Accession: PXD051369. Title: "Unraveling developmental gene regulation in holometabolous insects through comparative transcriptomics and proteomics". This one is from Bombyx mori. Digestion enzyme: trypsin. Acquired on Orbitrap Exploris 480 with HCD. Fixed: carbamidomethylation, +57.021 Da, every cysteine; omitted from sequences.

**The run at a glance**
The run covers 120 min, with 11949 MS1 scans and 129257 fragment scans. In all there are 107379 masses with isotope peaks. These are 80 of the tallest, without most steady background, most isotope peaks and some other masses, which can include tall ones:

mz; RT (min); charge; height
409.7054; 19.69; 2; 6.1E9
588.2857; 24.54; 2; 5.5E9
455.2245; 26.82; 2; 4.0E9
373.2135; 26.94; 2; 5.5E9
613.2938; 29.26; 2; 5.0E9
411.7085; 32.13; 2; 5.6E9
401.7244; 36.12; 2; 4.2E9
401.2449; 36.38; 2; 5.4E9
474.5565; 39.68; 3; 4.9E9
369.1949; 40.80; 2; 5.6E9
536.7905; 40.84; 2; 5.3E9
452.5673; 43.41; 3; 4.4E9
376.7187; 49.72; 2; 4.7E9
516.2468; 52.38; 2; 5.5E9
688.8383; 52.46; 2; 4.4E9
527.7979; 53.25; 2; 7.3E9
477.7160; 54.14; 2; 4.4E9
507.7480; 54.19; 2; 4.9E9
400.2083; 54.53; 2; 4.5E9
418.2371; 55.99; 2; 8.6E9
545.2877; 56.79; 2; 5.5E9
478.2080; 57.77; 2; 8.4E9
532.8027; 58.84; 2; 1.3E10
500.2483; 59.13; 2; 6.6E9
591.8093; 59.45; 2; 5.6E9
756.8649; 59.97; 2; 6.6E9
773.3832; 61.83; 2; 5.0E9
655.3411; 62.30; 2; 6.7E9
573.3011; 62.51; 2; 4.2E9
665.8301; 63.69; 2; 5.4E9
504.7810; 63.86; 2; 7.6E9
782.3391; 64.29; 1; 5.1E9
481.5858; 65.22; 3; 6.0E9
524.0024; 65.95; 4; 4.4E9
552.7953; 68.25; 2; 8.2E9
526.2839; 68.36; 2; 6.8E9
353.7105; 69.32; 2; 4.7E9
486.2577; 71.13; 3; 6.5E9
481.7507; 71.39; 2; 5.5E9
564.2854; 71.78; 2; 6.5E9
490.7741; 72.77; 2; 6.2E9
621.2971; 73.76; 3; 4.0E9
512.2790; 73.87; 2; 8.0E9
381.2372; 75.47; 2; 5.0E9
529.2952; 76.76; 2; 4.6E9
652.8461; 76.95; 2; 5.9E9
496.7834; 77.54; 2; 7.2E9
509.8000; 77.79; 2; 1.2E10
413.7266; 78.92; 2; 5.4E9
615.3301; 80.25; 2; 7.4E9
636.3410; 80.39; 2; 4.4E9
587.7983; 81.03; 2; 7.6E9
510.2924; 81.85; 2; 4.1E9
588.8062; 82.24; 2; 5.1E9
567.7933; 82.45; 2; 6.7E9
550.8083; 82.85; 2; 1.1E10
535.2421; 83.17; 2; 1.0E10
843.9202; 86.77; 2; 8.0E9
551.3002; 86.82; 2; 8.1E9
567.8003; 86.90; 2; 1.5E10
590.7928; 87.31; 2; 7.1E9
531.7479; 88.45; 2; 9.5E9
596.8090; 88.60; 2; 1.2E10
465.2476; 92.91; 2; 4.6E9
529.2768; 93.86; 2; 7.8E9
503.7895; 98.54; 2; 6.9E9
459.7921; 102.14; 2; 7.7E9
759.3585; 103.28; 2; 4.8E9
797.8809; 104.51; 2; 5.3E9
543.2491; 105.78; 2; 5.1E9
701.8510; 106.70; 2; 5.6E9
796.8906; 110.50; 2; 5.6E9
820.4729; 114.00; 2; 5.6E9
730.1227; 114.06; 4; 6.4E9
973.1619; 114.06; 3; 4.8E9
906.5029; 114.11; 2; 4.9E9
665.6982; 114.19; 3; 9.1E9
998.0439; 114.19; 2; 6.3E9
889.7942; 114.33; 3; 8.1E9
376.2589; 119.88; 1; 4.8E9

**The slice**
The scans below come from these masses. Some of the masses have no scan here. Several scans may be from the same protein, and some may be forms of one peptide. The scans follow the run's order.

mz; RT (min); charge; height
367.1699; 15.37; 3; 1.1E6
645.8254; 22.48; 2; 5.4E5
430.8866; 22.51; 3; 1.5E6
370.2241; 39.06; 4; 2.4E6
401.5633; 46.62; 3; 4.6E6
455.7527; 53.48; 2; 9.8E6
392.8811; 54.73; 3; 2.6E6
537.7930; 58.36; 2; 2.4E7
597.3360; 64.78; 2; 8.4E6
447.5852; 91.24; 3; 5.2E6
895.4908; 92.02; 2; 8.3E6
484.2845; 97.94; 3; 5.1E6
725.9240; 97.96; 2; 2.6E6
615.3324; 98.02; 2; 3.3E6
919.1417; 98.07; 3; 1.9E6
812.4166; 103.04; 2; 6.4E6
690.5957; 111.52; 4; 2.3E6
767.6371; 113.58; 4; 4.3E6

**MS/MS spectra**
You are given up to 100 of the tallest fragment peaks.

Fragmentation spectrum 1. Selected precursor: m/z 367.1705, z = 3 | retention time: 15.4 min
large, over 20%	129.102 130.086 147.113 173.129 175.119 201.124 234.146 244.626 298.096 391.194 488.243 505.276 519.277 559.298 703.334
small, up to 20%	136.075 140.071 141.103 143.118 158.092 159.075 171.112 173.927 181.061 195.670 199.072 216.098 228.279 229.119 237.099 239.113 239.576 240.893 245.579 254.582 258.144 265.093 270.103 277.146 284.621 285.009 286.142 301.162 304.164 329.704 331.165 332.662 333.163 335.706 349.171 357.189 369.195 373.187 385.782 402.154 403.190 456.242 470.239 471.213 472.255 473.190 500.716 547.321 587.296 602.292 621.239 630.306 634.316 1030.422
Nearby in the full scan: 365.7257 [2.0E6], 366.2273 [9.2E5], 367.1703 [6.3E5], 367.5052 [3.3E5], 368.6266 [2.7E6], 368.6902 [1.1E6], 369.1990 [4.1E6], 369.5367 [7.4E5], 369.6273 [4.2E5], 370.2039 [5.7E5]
What it could be:
1) VCHTNPSER | 0.99
From: Coatomer subunit beta (100379188, A0A8R2M0I2)
Assignments: 158.092 y1-NH3; 175.119 y1; 244.626 y4 2+; 304.164 y2; 373.187 y3-H2O; 391.194 y3; 470.239 y4-H2O; 471.213 y4-NH3; 488.243 y4; 500.716 y8 2+; 602.292 y5; 703.334 y6

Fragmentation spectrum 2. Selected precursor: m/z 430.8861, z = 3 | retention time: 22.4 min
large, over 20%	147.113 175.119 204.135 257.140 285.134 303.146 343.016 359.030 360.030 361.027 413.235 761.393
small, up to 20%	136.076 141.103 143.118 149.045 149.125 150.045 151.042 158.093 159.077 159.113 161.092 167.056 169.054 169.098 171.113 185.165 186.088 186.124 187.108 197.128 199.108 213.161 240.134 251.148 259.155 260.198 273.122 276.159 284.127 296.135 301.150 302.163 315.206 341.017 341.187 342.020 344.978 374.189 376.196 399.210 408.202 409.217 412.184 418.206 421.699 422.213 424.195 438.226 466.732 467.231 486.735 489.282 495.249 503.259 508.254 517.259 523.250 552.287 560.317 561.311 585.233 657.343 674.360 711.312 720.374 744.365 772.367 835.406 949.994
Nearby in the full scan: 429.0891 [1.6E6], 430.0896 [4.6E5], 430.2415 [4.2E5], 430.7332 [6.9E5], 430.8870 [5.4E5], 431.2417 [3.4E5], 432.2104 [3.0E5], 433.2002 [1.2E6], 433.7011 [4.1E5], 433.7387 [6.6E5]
What it could be:
1) ASHQKPADPTPAA | 0.90
From: Coatomer subunit beta (100379188, A0A8R2M0I2)
Assignments: 159.077 b2; 161.092 y2; 240.134 y3-H2O; 296.135 b3; 341.187 y4-H2O; 418.206 b8 2+; 424.195 b4; 466.732 b9 2+; 508.254 b10-H2O 2+; 517.259 b10 2+; 552.287 b5; 720.374 b7; 835.406 b8

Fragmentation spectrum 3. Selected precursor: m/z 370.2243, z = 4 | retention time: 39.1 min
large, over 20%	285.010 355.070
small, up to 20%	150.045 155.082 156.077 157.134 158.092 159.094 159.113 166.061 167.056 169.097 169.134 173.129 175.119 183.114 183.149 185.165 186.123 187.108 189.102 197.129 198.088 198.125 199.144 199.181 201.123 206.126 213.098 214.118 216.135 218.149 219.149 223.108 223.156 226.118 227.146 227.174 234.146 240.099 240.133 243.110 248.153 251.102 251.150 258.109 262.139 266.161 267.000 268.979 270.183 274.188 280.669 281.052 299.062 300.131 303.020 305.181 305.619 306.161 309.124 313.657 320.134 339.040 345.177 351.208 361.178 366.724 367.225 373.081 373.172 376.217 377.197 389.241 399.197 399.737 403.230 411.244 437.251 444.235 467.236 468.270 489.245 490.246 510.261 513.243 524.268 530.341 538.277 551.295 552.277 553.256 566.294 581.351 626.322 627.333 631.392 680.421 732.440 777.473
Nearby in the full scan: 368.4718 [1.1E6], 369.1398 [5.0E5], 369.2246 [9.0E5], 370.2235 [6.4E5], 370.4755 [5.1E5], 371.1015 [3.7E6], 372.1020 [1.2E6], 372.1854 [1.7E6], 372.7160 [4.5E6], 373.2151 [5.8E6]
What it could be:
1) PLHKPGAPVLGHVR | 0.90
From: Coatomer subunit beta (100379188, A0A8R2M0I2)
Assignments: 158.092 y1-NH3; 175.119 y1; 183.149 a2; 206.126 y3 2+; 274.188 y2; 351.208 b7 2+; 389.241 y7 2+; 399.737 b8 2+; 411.244 y3; 468.270 y4; 581.351 y5; 680.421 y6; 777.473 y7

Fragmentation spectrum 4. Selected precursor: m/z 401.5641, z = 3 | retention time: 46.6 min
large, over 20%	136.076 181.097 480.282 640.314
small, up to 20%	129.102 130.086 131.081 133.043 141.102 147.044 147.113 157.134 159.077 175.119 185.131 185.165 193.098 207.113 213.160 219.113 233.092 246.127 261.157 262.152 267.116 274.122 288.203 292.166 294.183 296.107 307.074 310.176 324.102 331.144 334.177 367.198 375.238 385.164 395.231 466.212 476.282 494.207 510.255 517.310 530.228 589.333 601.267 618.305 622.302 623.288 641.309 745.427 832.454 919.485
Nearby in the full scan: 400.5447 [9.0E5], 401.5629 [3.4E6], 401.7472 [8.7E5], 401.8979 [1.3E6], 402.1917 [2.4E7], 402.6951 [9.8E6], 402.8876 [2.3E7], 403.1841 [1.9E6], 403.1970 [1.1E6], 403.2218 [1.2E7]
What it could be:
1) VLASSDLDVRK | 0.90
From: Coatomer subunit beta (100379188, A0A8R2M0I2)
Assignments: 129.102 y1-H2O; 130.086 y1-NH3; 147.113 y1; 185.165 a2; 213.160 b2; 517.310 y4; 745.427 y6; 832.454 y7; 919.485 y8

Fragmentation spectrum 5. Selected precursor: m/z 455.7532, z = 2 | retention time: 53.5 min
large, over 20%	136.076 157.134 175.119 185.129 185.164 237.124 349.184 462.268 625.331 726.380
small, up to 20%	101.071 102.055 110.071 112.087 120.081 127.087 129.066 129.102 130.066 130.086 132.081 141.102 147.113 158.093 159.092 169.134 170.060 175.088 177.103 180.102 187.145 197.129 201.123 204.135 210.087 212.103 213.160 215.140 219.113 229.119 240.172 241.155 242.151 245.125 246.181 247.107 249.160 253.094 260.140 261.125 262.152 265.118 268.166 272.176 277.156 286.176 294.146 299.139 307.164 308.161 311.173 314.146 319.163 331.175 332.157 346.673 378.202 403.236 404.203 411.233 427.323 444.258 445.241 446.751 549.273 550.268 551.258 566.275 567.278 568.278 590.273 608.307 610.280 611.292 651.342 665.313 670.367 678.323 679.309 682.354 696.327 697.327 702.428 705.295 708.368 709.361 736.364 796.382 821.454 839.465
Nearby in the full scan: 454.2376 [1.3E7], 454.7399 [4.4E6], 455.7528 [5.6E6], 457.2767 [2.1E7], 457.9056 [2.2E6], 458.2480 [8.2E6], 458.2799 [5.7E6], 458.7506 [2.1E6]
What it could be:
1) ALTYLSSR | 0.99
From: Coatomer subunit beta (100379188, A0A8R2M0I2)
Assignments: 112.087 immonium R-NH3; 136.076 immonium Y; 157.134 a2; 158.093 y1-NH3; 175.119 y1; 185.129 b2; 187.145 internal LT-CO; 197.129 internal LT-H2O; 201.123 internal LS; 215.140 internal LT; 237.124 internal TY-CO; 245.125 y2-NH3; 247.107 internal TY-H2O; 249.160 internal YL-CO; 262.152 y2; 265.118 internal TY; 268.166 b3-H2O; 277.156 internal YL; 286.176 b3; 331.175 y3-H2O; 332.157 y3-NH3; 349.184 y3; 378.202 internal LTY; 411.233 y7-H2O 2+; 444.258 y4-H2O; 445.241 y4-NH3; 446.751 precursor-H2O 2+; 462.268 y4; 608.307 y5-NH3; 625.331 y5; 708.368 y6-H2O; 726.380 y6; 821.454 y7-H2O; 839.465 y7

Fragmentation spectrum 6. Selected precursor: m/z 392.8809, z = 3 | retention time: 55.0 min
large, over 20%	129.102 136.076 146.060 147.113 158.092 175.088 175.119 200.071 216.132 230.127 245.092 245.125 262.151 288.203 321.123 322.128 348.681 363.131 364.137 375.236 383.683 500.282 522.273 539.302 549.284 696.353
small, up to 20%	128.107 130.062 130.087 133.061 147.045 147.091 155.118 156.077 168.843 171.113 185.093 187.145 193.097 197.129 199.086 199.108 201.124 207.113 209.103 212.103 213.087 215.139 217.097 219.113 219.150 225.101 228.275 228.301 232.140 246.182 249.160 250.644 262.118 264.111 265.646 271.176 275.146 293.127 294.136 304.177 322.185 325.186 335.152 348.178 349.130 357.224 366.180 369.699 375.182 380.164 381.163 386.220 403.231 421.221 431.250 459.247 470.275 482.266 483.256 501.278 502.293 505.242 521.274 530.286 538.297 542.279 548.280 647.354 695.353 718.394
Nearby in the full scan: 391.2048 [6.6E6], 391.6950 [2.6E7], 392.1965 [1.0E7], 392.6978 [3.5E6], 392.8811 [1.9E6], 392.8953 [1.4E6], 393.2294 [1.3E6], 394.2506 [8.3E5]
What it could be:
1) HALHAFPDLR | 0.99
From: Coatomer subunit beta (100379188, A0A8R2M0I2)
Assignments: 158.092 y1-NH3; 175.119 y1; 209.103 b2; 230.127 b4 2+; 250.644 y4 2+; 265.646 b5 2+; 271.176 y2-NH3; 288.203 y2; 304.177 b3-H2O; 322.185 b3; 403.231 y3; 431.250 a4; 459.247 b4; 482.266 y4-H2O; 483.256 y4-NH3; 500.282 y4; 502.293 a5; 530.286 b5; 647.354 y5; 718.394 y6

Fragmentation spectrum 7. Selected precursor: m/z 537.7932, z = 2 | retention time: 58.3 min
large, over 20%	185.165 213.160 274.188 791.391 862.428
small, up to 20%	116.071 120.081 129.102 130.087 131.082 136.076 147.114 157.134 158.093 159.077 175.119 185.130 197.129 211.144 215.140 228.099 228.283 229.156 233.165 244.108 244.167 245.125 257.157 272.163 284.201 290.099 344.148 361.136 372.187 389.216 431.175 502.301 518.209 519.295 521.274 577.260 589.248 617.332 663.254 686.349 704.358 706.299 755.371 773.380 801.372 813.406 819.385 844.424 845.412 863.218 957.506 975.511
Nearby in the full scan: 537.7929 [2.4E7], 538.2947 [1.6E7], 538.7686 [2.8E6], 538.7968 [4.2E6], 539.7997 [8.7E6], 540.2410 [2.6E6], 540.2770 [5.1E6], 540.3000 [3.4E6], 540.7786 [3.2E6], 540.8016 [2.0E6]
Against scan 4, the neutral mass is about 128.10 Da lighter. Shared peaks include that scan's b2. Moved by the same mass: scan 4's y4 to 389.216 (y3 here), y6 to 617.332 (y5 here), y7 to 704.358 (y6 here), y8 to 791.391 (y7 here).
What it could be:
1) VLASSDLDVR | 0.99
From: Coatomer subunit beta (100379188, A0A8R2M0I2)
Assignments: 131.082 internal AS-CO; 157.134 internal LA-CO; 158.093 y1-NH3; 159.077 internal AS; 175.119 y1; 185.130 internal LA; 185.165 a2; 213.160 b2; 272.163 internal LAS; 274.188 y2; 290.099 internal SSD; 344.148 internal DLD; 361.136 internal ASSD; 372.187 y3-NH3; 389.216 y3; 431.175 internal SDLD; 502.301 y4; 617.332 y5; 686.349 y6-H2O; 704.358 y6; 773.380 y7-H2O; 791.391 y7; 844.424 y8-H2O; 862.428 y8; 957.506 y9-H2O; 975.511 y9

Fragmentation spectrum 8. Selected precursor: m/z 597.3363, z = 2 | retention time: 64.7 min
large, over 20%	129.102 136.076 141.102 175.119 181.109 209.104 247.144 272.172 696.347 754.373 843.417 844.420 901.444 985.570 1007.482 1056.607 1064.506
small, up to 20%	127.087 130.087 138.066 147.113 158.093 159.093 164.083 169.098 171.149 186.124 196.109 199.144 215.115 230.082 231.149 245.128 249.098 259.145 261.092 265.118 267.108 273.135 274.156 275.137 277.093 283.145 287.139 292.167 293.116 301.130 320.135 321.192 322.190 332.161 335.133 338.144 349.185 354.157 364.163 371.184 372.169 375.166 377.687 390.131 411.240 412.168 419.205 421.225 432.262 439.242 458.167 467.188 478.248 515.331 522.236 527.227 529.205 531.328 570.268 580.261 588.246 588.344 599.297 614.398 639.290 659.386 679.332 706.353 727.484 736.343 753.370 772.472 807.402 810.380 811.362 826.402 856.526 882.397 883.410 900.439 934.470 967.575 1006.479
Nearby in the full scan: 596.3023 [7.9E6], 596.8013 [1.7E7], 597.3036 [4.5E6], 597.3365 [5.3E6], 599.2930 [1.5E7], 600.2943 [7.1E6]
What it could be:
1) HAEELVQVLR | 0.99
From: Coatomer subunit beta (100379188, A0A8R2M0I2)
Assignments: 158.093 y1-NH3; 175.119 y1; 181.109 a2; 209.104 b2; 320.135 b3-H2O; 338.144 b3; 467.188 b4; 515.331 y4; 614.398 y5; 727.484 y6; 807.402 b7; 856.526 y7; 985.570 y8; 1056.607 y9

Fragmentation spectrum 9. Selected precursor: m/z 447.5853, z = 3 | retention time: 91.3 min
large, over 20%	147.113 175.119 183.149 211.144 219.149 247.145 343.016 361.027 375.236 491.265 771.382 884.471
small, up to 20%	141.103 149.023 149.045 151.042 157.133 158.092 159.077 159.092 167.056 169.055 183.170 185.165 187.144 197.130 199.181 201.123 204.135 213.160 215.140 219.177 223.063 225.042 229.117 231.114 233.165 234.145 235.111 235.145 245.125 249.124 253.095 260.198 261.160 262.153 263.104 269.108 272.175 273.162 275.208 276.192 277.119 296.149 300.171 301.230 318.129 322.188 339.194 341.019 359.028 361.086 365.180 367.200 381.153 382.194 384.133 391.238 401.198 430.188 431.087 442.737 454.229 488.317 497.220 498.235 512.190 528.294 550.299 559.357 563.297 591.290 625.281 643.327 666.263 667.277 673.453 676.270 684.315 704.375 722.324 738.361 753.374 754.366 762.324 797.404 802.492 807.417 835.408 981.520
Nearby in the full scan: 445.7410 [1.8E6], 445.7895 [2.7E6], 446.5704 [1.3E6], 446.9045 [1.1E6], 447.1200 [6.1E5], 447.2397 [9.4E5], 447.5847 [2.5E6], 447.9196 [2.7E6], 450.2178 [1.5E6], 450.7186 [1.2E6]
What it could be:
1) FVLPLQDHMIK | 0.99
From: Coatomer subunit beta (100379188, A0A8R2M0I2)
Assignments: 147.113 y1; 219.149 a2; 247.145 b2; 260.198 y2; 381.153 internal QDH; 382.194 internal HMI; 384.133 internal DHM; 391.238 y3; 442.737 y7 2+; 454.229 internal PLQD; 491.265 y8 2+; 497.220 internal DHMI; 512.190 internal QDHM; 528.294 y4; 591.290 internal PLQDH; 643.327 y5; 753.374 y6-H2O; 771.382 y6; 884.471 y7; 981.520 y8

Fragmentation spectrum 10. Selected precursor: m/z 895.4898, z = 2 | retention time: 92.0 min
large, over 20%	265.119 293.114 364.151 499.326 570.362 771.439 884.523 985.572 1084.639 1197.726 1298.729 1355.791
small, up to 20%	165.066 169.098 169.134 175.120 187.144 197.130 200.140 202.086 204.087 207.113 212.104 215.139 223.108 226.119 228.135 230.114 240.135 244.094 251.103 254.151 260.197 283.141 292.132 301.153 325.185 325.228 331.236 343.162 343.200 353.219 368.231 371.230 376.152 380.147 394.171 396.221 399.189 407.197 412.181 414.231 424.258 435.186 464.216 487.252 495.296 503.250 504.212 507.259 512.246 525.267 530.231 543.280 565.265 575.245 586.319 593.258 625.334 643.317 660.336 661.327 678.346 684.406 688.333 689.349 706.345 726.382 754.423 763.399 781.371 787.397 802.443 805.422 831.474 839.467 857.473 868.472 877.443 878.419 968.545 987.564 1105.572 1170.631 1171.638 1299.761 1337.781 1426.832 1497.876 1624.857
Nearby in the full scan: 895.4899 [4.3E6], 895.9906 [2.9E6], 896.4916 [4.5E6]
What it could be:
1) YEAAGTLVTLSNAPAAIK | 0.99
From: Coatomer subunit beta (100379188, A0A8R2M0I2)
Assignments: 169.098 internal AP; 187.144 internal TL-CO; 197.130 internal TL-H2O; 212.104 internal AGT-H2O; 215.139 internal TL; 230.114 internal AGT; 240.135 internal APA; 260.197 y2; 265.119 a2; 283.141 internal NAP; 293.114 b2; 301.153 internal AAGT; 331.236 y3; 343.200 internal AGTL; 353.219 internal PAAI; 364.151 b3; 371.230 internal GTLV; 407.197 a4; 435.186 b4; 499.326 y5; 565.265 a6; 570.362 y6; 575.245 b6-H2O; 593.258 b6; 678.346 a7; 684.406 y7; 688.333 b7-H2O; 706.345 b7; 771.439 y8; 787.397 b8-H2O; 884.523 y9; 968.545 y10-NH3; 985.572 y10; 1084.639 y11; 1197.726 y12; 1337.781 y14-H2O; 1355.791 y14; 1426.832 y15; 1497.876 y16

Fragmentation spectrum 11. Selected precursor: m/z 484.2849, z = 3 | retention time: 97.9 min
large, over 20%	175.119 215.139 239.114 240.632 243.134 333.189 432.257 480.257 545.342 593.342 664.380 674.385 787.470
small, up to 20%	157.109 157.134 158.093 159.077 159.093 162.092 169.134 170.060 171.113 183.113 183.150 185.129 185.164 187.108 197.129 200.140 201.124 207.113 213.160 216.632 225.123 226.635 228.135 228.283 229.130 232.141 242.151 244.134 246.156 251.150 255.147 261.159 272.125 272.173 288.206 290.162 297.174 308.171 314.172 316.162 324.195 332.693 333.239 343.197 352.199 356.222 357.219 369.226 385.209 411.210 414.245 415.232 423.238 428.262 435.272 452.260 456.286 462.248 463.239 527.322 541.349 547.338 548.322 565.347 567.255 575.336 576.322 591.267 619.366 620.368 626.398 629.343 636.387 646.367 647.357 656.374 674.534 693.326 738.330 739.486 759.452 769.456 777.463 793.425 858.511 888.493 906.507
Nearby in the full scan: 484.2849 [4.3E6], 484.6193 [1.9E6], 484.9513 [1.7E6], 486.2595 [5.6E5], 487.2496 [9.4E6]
What it could be:
1) HTLQLALELVSAR | 0.99
From: Coatomer subunit beta (100379188, A0A8R2M0I2)
Assignments: 157.109 y1-H2O; 157.134 internal LA-CO; 158.093 y1-NH3; 159.077 internal SA; 175.119 y1; 185.129 internal LA; 185.164 internal LV-CO; 187.108 internal VS; 197.129 internal TL-H2O; 213.160 internal LV; 215.139 internal TL; 216.632 y4 2+; 225.123 internal LE-H2O; 229.130 y2-NH3; 239.114 b2; 240.632 b4 2+; 242.151 internal LQ; 243.134 internal LE; 246.156 y2; 297.174 b5 2+; 314.172 internal ALE; 316.162 y3-NH3; 332.693 b6 2+; 333.189 y3; 343.197 internal TLQ; 352.199 b3; 356.222 internal LEL; 414.245 y4-H2O; 415.232 y4-NH3; 432.257 y4; 452.260 a4; 462.248 b4-H2O; 480.257 b4; 545.342 y5; 565.347 a5; 575.336 b5-H2O; 593.342 b5; 636.387 a6; 646.367 b6-H2O; 647.357 b6-NH3; 656.374 y6-H2O; 664.380 b6; 674.385 y6; 759.452 b7-H2O; 769.456 y7-H2O; 777.463 b7; 787.470 y7; 858.511 y8; 888.493 b8-H2O; 906.507 b8

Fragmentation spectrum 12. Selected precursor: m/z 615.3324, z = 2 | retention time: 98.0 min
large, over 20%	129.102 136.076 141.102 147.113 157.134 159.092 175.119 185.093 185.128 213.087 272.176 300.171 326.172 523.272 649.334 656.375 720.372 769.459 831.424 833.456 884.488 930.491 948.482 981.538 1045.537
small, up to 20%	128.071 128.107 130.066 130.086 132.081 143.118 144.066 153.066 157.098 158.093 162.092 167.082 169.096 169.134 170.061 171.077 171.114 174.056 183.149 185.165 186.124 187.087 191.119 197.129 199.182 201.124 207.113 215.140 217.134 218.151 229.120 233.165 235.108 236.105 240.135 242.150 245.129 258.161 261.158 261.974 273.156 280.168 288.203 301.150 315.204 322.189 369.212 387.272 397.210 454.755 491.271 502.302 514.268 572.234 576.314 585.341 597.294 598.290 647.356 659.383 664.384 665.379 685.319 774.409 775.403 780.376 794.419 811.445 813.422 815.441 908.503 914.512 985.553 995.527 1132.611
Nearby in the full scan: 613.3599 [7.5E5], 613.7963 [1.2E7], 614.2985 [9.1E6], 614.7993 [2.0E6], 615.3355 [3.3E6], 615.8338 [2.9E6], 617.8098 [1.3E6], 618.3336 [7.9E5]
What it could be:
1) ALPDLAM(ox)DVLR | 0.99
From: Coatomer subunit beta (100379188, A0A8R2M0I2)
Assignments: 157.134 a2; 158.093 y1-NH3; 175.119 y1; 185.128 b2; 288.203 y2; 326.172 internal LPD; 369.212 a4; 387.272 y3; 397.210 b4; 491.271 y9-CH4SO 2+; 502.302 y4; 514.268 y9-H2O 2+; 523.272 y9 2+; 649.334 y5; 656.375 y6-CH4SO; 720.372 y6; 769.459 y7-CH4SO; 815.441 y7-H2O; 833.456 y7; 884.488 y8-CH4SO; 948.482 y8; 981.538 y9-CH4SO; 1045.537 y9

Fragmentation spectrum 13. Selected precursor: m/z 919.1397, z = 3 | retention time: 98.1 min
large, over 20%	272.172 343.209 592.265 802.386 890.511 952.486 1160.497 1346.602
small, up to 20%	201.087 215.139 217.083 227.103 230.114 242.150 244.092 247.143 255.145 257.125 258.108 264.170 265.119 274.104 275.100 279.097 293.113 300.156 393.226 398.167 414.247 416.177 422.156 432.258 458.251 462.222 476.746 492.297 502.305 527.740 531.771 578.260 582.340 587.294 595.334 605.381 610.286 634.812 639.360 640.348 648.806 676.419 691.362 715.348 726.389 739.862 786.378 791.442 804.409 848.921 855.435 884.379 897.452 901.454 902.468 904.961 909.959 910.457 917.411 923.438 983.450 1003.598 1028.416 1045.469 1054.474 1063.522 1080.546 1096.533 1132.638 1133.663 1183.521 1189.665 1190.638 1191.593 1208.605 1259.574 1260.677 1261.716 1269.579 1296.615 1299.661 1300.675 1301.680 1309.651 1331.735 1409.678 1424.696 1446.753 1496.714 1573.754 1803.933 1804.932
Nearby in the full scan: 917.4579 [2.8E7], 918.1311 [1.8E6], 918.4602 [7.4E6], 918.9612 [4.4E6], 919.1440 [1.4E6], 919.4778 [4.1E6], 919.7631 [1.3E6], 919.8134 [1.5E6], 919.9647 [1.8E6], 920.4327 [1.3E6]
What it could be:
1) AALHVLADVIEGAADTQQPESGPAAAPR | 0.99
From: Coatomer subunit beta (100379188, A0A8R2M0I2)
Assignments: 217.083 internal DT; 227.103 internal PE; 230.114 internal TQ; 255.145 y2-NH3; 257.125 internal QQ; 258.108 internal EGA; 272.172 y2; 274.104 internal ESG; 343.209 y3; 393.226 b4; 414.247 y4; 416.177 internal ADTQ; 476.746 y10 2+; 492.297 b5; 502.305 b10 2+; 531.771 y11-H2O 2+; 582.340 y6; 595.334 b12 2+; 605.381 b6; 639.360 y7; 676.419 b7; 726.389 y8; 791.442 b8; 855.435 y9; 890.511 b9; 902.468 b18 2+; 952.486 y10; 1003.598 b10; 1063.522 y11-NH3; 1080.546 y11; 1132.638 b11; 1189.665 b12; 1191.593 y12-NH3; 1208.605 y12; 1309.651 y13; 1331.735 b14; 1424.696 y14; 1446.753 b15; 1803.933 b18; 1804.932 b18 isotope
Probably co-isolated: AEVYSHVHMELISVDQDSGAEWPR/3 at m/z 919.10, with 201.087 b2; 300.156 b3; 458.251 y3; 587.294 y4; 786.378 b7; 802.386 y7; 917.411 y8; 923.438 b8; 1045.469 y9; 1054.474 b9; 1160.497 y10; 1183.521 b10; 1259.574 y11; 1296.615 b11; 1346.602 y12

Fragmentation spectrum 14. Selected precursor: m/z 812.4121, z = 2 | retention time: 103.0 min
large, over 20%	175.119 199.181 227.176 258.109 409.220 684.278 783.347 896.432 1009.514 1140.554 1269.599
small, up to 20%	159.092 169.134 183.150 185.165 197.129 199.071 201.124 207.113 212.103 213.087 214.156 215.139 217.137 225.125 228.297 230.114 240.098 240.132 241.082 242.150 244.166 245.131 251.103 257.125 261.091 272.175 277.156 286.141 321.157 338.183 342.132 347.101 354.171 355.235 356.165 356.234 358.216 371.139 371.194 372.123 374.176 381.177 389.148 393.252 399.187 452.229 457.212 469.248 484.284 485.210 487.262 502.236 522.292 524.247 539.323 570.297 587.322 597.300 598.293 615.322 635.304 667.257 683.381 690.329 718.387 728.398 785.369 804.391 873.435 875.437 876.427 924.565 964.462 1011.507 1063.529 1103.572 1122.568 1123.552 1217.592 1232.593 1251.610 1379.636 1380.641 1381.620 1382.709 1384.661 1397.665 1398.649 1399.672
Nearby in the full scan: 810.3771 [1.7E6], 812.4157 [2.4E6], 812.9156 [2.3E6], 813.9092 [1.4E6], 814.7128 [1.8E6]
What it could be:
1) LLQEMILVCDAYR | 0.99
From: Coatomer subunit beta (100379188, A0A8R2M0I2)
Assignments: 175.119 y1; 199.181 a2; 214.156 internal LQ-CO; 217.137 internal MI-CO; 227.176 b2; 230.114 internal QE-CO; 240.098 internal QE-H2O; 242.150 internal LQ; 245.131 internal MI; 258.109 internal QE; 261.091 internal EM; 321.157 y2-NH3; 338.183 y2; 347.101 internal CDA; 355.235 b3; 356.165 internal EMI-H2O; 358.216 internal MIL; 371.139 internal QEM-H2O; 371.194 internal LQE; 374.176 internal EMI; 389.148 internal QEM; 409.220 y3; 487.262 internal EMIL; 502.236 internal LQEM; 524.247 y4; 587.322 a5; 598.293 b5-NH3; 615.322 b5; 635.304 y10 2+; 667.257 y5-NH3; 684.278 y5; 690.329 y11-H2O 2+; 728.398 b6; 783.347 y6; 896.432 y7; 1009.514 y8; 1140.554 y9; 1269.599 y10; 1379.636 y11-H2O; 1380.641 y11-NH3; 1397.665 y11

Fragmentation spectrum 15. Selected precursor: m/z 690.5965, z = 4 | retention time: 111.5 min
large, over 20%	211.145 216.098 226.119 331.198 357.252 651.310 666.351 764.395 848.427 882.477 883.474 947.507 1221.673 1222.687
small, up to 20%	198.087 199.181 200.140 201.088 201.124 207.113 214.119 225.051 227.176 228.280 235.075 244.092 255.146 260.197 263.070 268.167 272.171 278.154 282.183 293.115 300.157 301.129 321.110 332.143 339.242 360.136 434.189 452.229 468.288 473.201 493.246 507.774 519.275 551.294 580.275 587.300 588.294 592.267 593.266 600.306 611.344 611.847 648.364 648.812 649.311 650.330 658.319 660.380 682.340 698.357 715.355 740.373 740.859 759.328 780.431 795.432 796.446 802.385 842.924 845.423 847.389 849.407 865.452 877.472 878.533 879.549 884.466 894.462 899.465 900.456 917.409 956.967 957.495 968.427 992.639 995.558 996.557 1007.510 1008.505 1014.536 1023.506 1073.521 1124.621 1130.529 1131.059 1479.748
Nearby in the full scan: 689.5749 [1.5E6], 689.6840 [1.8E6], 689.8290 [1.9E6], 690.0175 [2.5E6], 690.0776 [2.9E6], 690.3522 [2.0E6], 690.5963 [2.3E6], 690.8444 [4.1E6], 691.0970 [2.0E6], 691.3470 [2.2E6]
What it could be:
1) VSVNTNMTDLHEYLQHLLASTNMK | 0.90
From: Coatomer subunit beta (100379188, A0A8R2M0I2)
Assignments: 268.167 b3-H2O; 278.154 y2; 493.246 y4; 507.774 y9 2+; 580.275 y5; 651.310 y6; 764.395 y7; 842.924 y14 2+; 847.389 b8; 877.472 y8; 899.465 y15 2+; 956.967 y16 2+; 1007.510 y17 2+; 1014.536 y9
Probably co-isolated: AEVYSHVHMELISVDQDSGAEWPR/4 at m/z 689.58, with 201.088 b2; 272.171 y2; 300.157 b3; 715.355 y6; 802.385 y7; 917.409 y8

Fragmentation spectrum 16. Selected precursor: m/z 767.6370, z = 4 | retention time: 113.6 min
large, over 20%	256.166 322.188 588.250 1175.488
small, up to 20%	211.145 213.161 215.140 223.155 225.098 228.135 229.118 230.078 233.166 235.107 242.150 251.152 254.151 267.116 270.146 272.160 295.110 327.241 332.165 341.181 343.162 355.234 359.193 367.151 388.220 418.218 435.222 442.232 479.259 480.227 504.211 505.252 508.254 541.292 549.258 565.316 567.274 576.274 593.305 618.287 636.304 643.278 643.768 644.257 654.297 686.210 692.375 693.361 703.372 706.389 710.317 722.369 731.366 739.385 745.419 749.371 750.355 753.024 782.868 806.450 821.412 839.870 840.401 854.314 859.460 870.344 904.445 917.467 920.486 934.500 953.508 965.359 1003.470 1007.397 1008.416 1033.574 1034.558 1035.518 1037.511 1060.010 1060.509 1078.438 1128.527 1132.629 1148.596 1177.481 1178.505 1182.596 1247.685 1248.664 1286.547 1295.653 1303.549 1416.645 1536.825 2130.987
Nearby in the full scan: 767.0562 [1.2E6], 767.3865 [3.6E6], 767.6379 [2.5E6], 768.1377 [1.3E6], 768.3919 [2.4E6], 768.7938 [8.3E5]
What it could be:
1) GVVVLNDIHIDIVDFIQPAHCSDADFR with an M+2 precursor | 0.98
From: Coatomer subunit beta (100379188, A0A8R2M0I2)
Assignments: 213.161 internal VL; 223.155 internal IH-CO; 228.135 internal LN; 229.118 internal DI; 230.078 internal ND; 242.150 internal IQ; 251.152 internal IH; 256.166 b3; 322.188 y2; 327.241 a4; 343.162 internal LND; 355.234 b4; 442.232 internal VLND; 479.259 internal DIHI; 504.211 y8 2+; 508.254 y4; 588.250 y10 2+; 643.278 y11-H2O 2+; 643.768 y11-NH3 2+; 710.317 y6; 839.870 y14 2+; 870.344 y7; 904.445 y23 3+; 1003.470 y17 2+; 1007.397 y8; 1060.010 y18 2+; 1060.509 y18 2+ isotope; 1078.438 y9; 1128.527 y19 2+; 1175.488 y10; 1286.547 y11-NH3; 1303.549 y11; 1416.645 y12

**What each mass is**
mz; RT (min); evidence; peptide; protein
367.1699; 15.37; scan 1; VCHTNPSER; Coatomer subunit beta (A0A8R2M0I2)
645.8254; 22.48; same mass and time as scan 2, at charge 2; ASHQKPADPTPAA; Coatomer subunit beta (A0A8R2M0I2)
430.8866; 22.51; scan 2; ASHQKPADPTPAA; Coatomer subunit beta (A0A8R2M0I2)
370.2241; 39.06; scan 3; PLHKPGAPVLGHVR; Coatomer subunit beta (A0A8R2M0I2)
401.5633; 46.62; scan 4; VLASSDLDVRK; Coatomer subunit beta (A0A8R2M0I2)
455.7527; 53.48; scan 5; ALTYLSSR; Coatomer subunit beta (A0A8R2M0I2)
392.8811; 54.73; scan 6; HALHAFPDLR; Coatomer subunit beta (A0A8R2M0I2)
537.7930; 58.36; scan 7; VLASSDLDVR; Coatomer subunit beta (A0A8R2M0I2)
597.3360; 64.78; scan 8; HAEELVQVLR; Coatomer subunit beta (A0A8R2M0I2)
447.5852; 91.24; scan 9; FVLPLQDHMIK; Coatomer subunit beta (A0A8R2M0I2)
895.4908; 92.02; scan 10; YEAAGTLVTLSNAPAAIK; Coatomer subunit beta (A0A8R2M0I2)
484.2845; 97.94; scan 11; HTLQLALELVSAR; Coatomer subunit beta (A0A8R2M0I2)
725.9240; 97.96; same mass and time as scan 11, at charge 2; HTLQLALELVSAR; Coatomer subunit beta (A0A8R2M0I2)
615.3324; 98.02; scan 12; ALPDLAM(ox)DVLR; Coatomer subunit beta (A0A8R2M0I2)
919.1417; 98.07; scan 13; AALHVLADVIEGAADTQQPESGPAAAPR; Coatomer subunit beta (A0A8R2M0I2)
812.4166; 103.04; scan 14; LLQEMILVCDAYR; Coatomer subunit beta (A0A8R2M0I2)
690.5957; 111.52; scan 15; VSVNTNMTDLHEYLQHLLASTNMK; Coatomer subunit beta (A0A8R2M0I2)
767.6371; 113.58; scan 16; GVVVLNDIHIDIVDFIQPAHCSDADFR with an M+2 precursor; Coatomer subunit beta (A0A8R2M0I2)

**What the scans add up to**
- Scans 1, 2, 3, 4, 5, 6, 7, 8, 9, 10, 11, 12, 13, 14, 15 and 16: 16 peptides of Coatomer subunit beta (100379188, A0A8R2M0I2). These scans cover residues 65-75, 94-106, 205-212, 234-242, 262-279, 319-363, 427-436, 475-502, 811-837, 849-872, 910-923 and 945-957 of its 957 residues.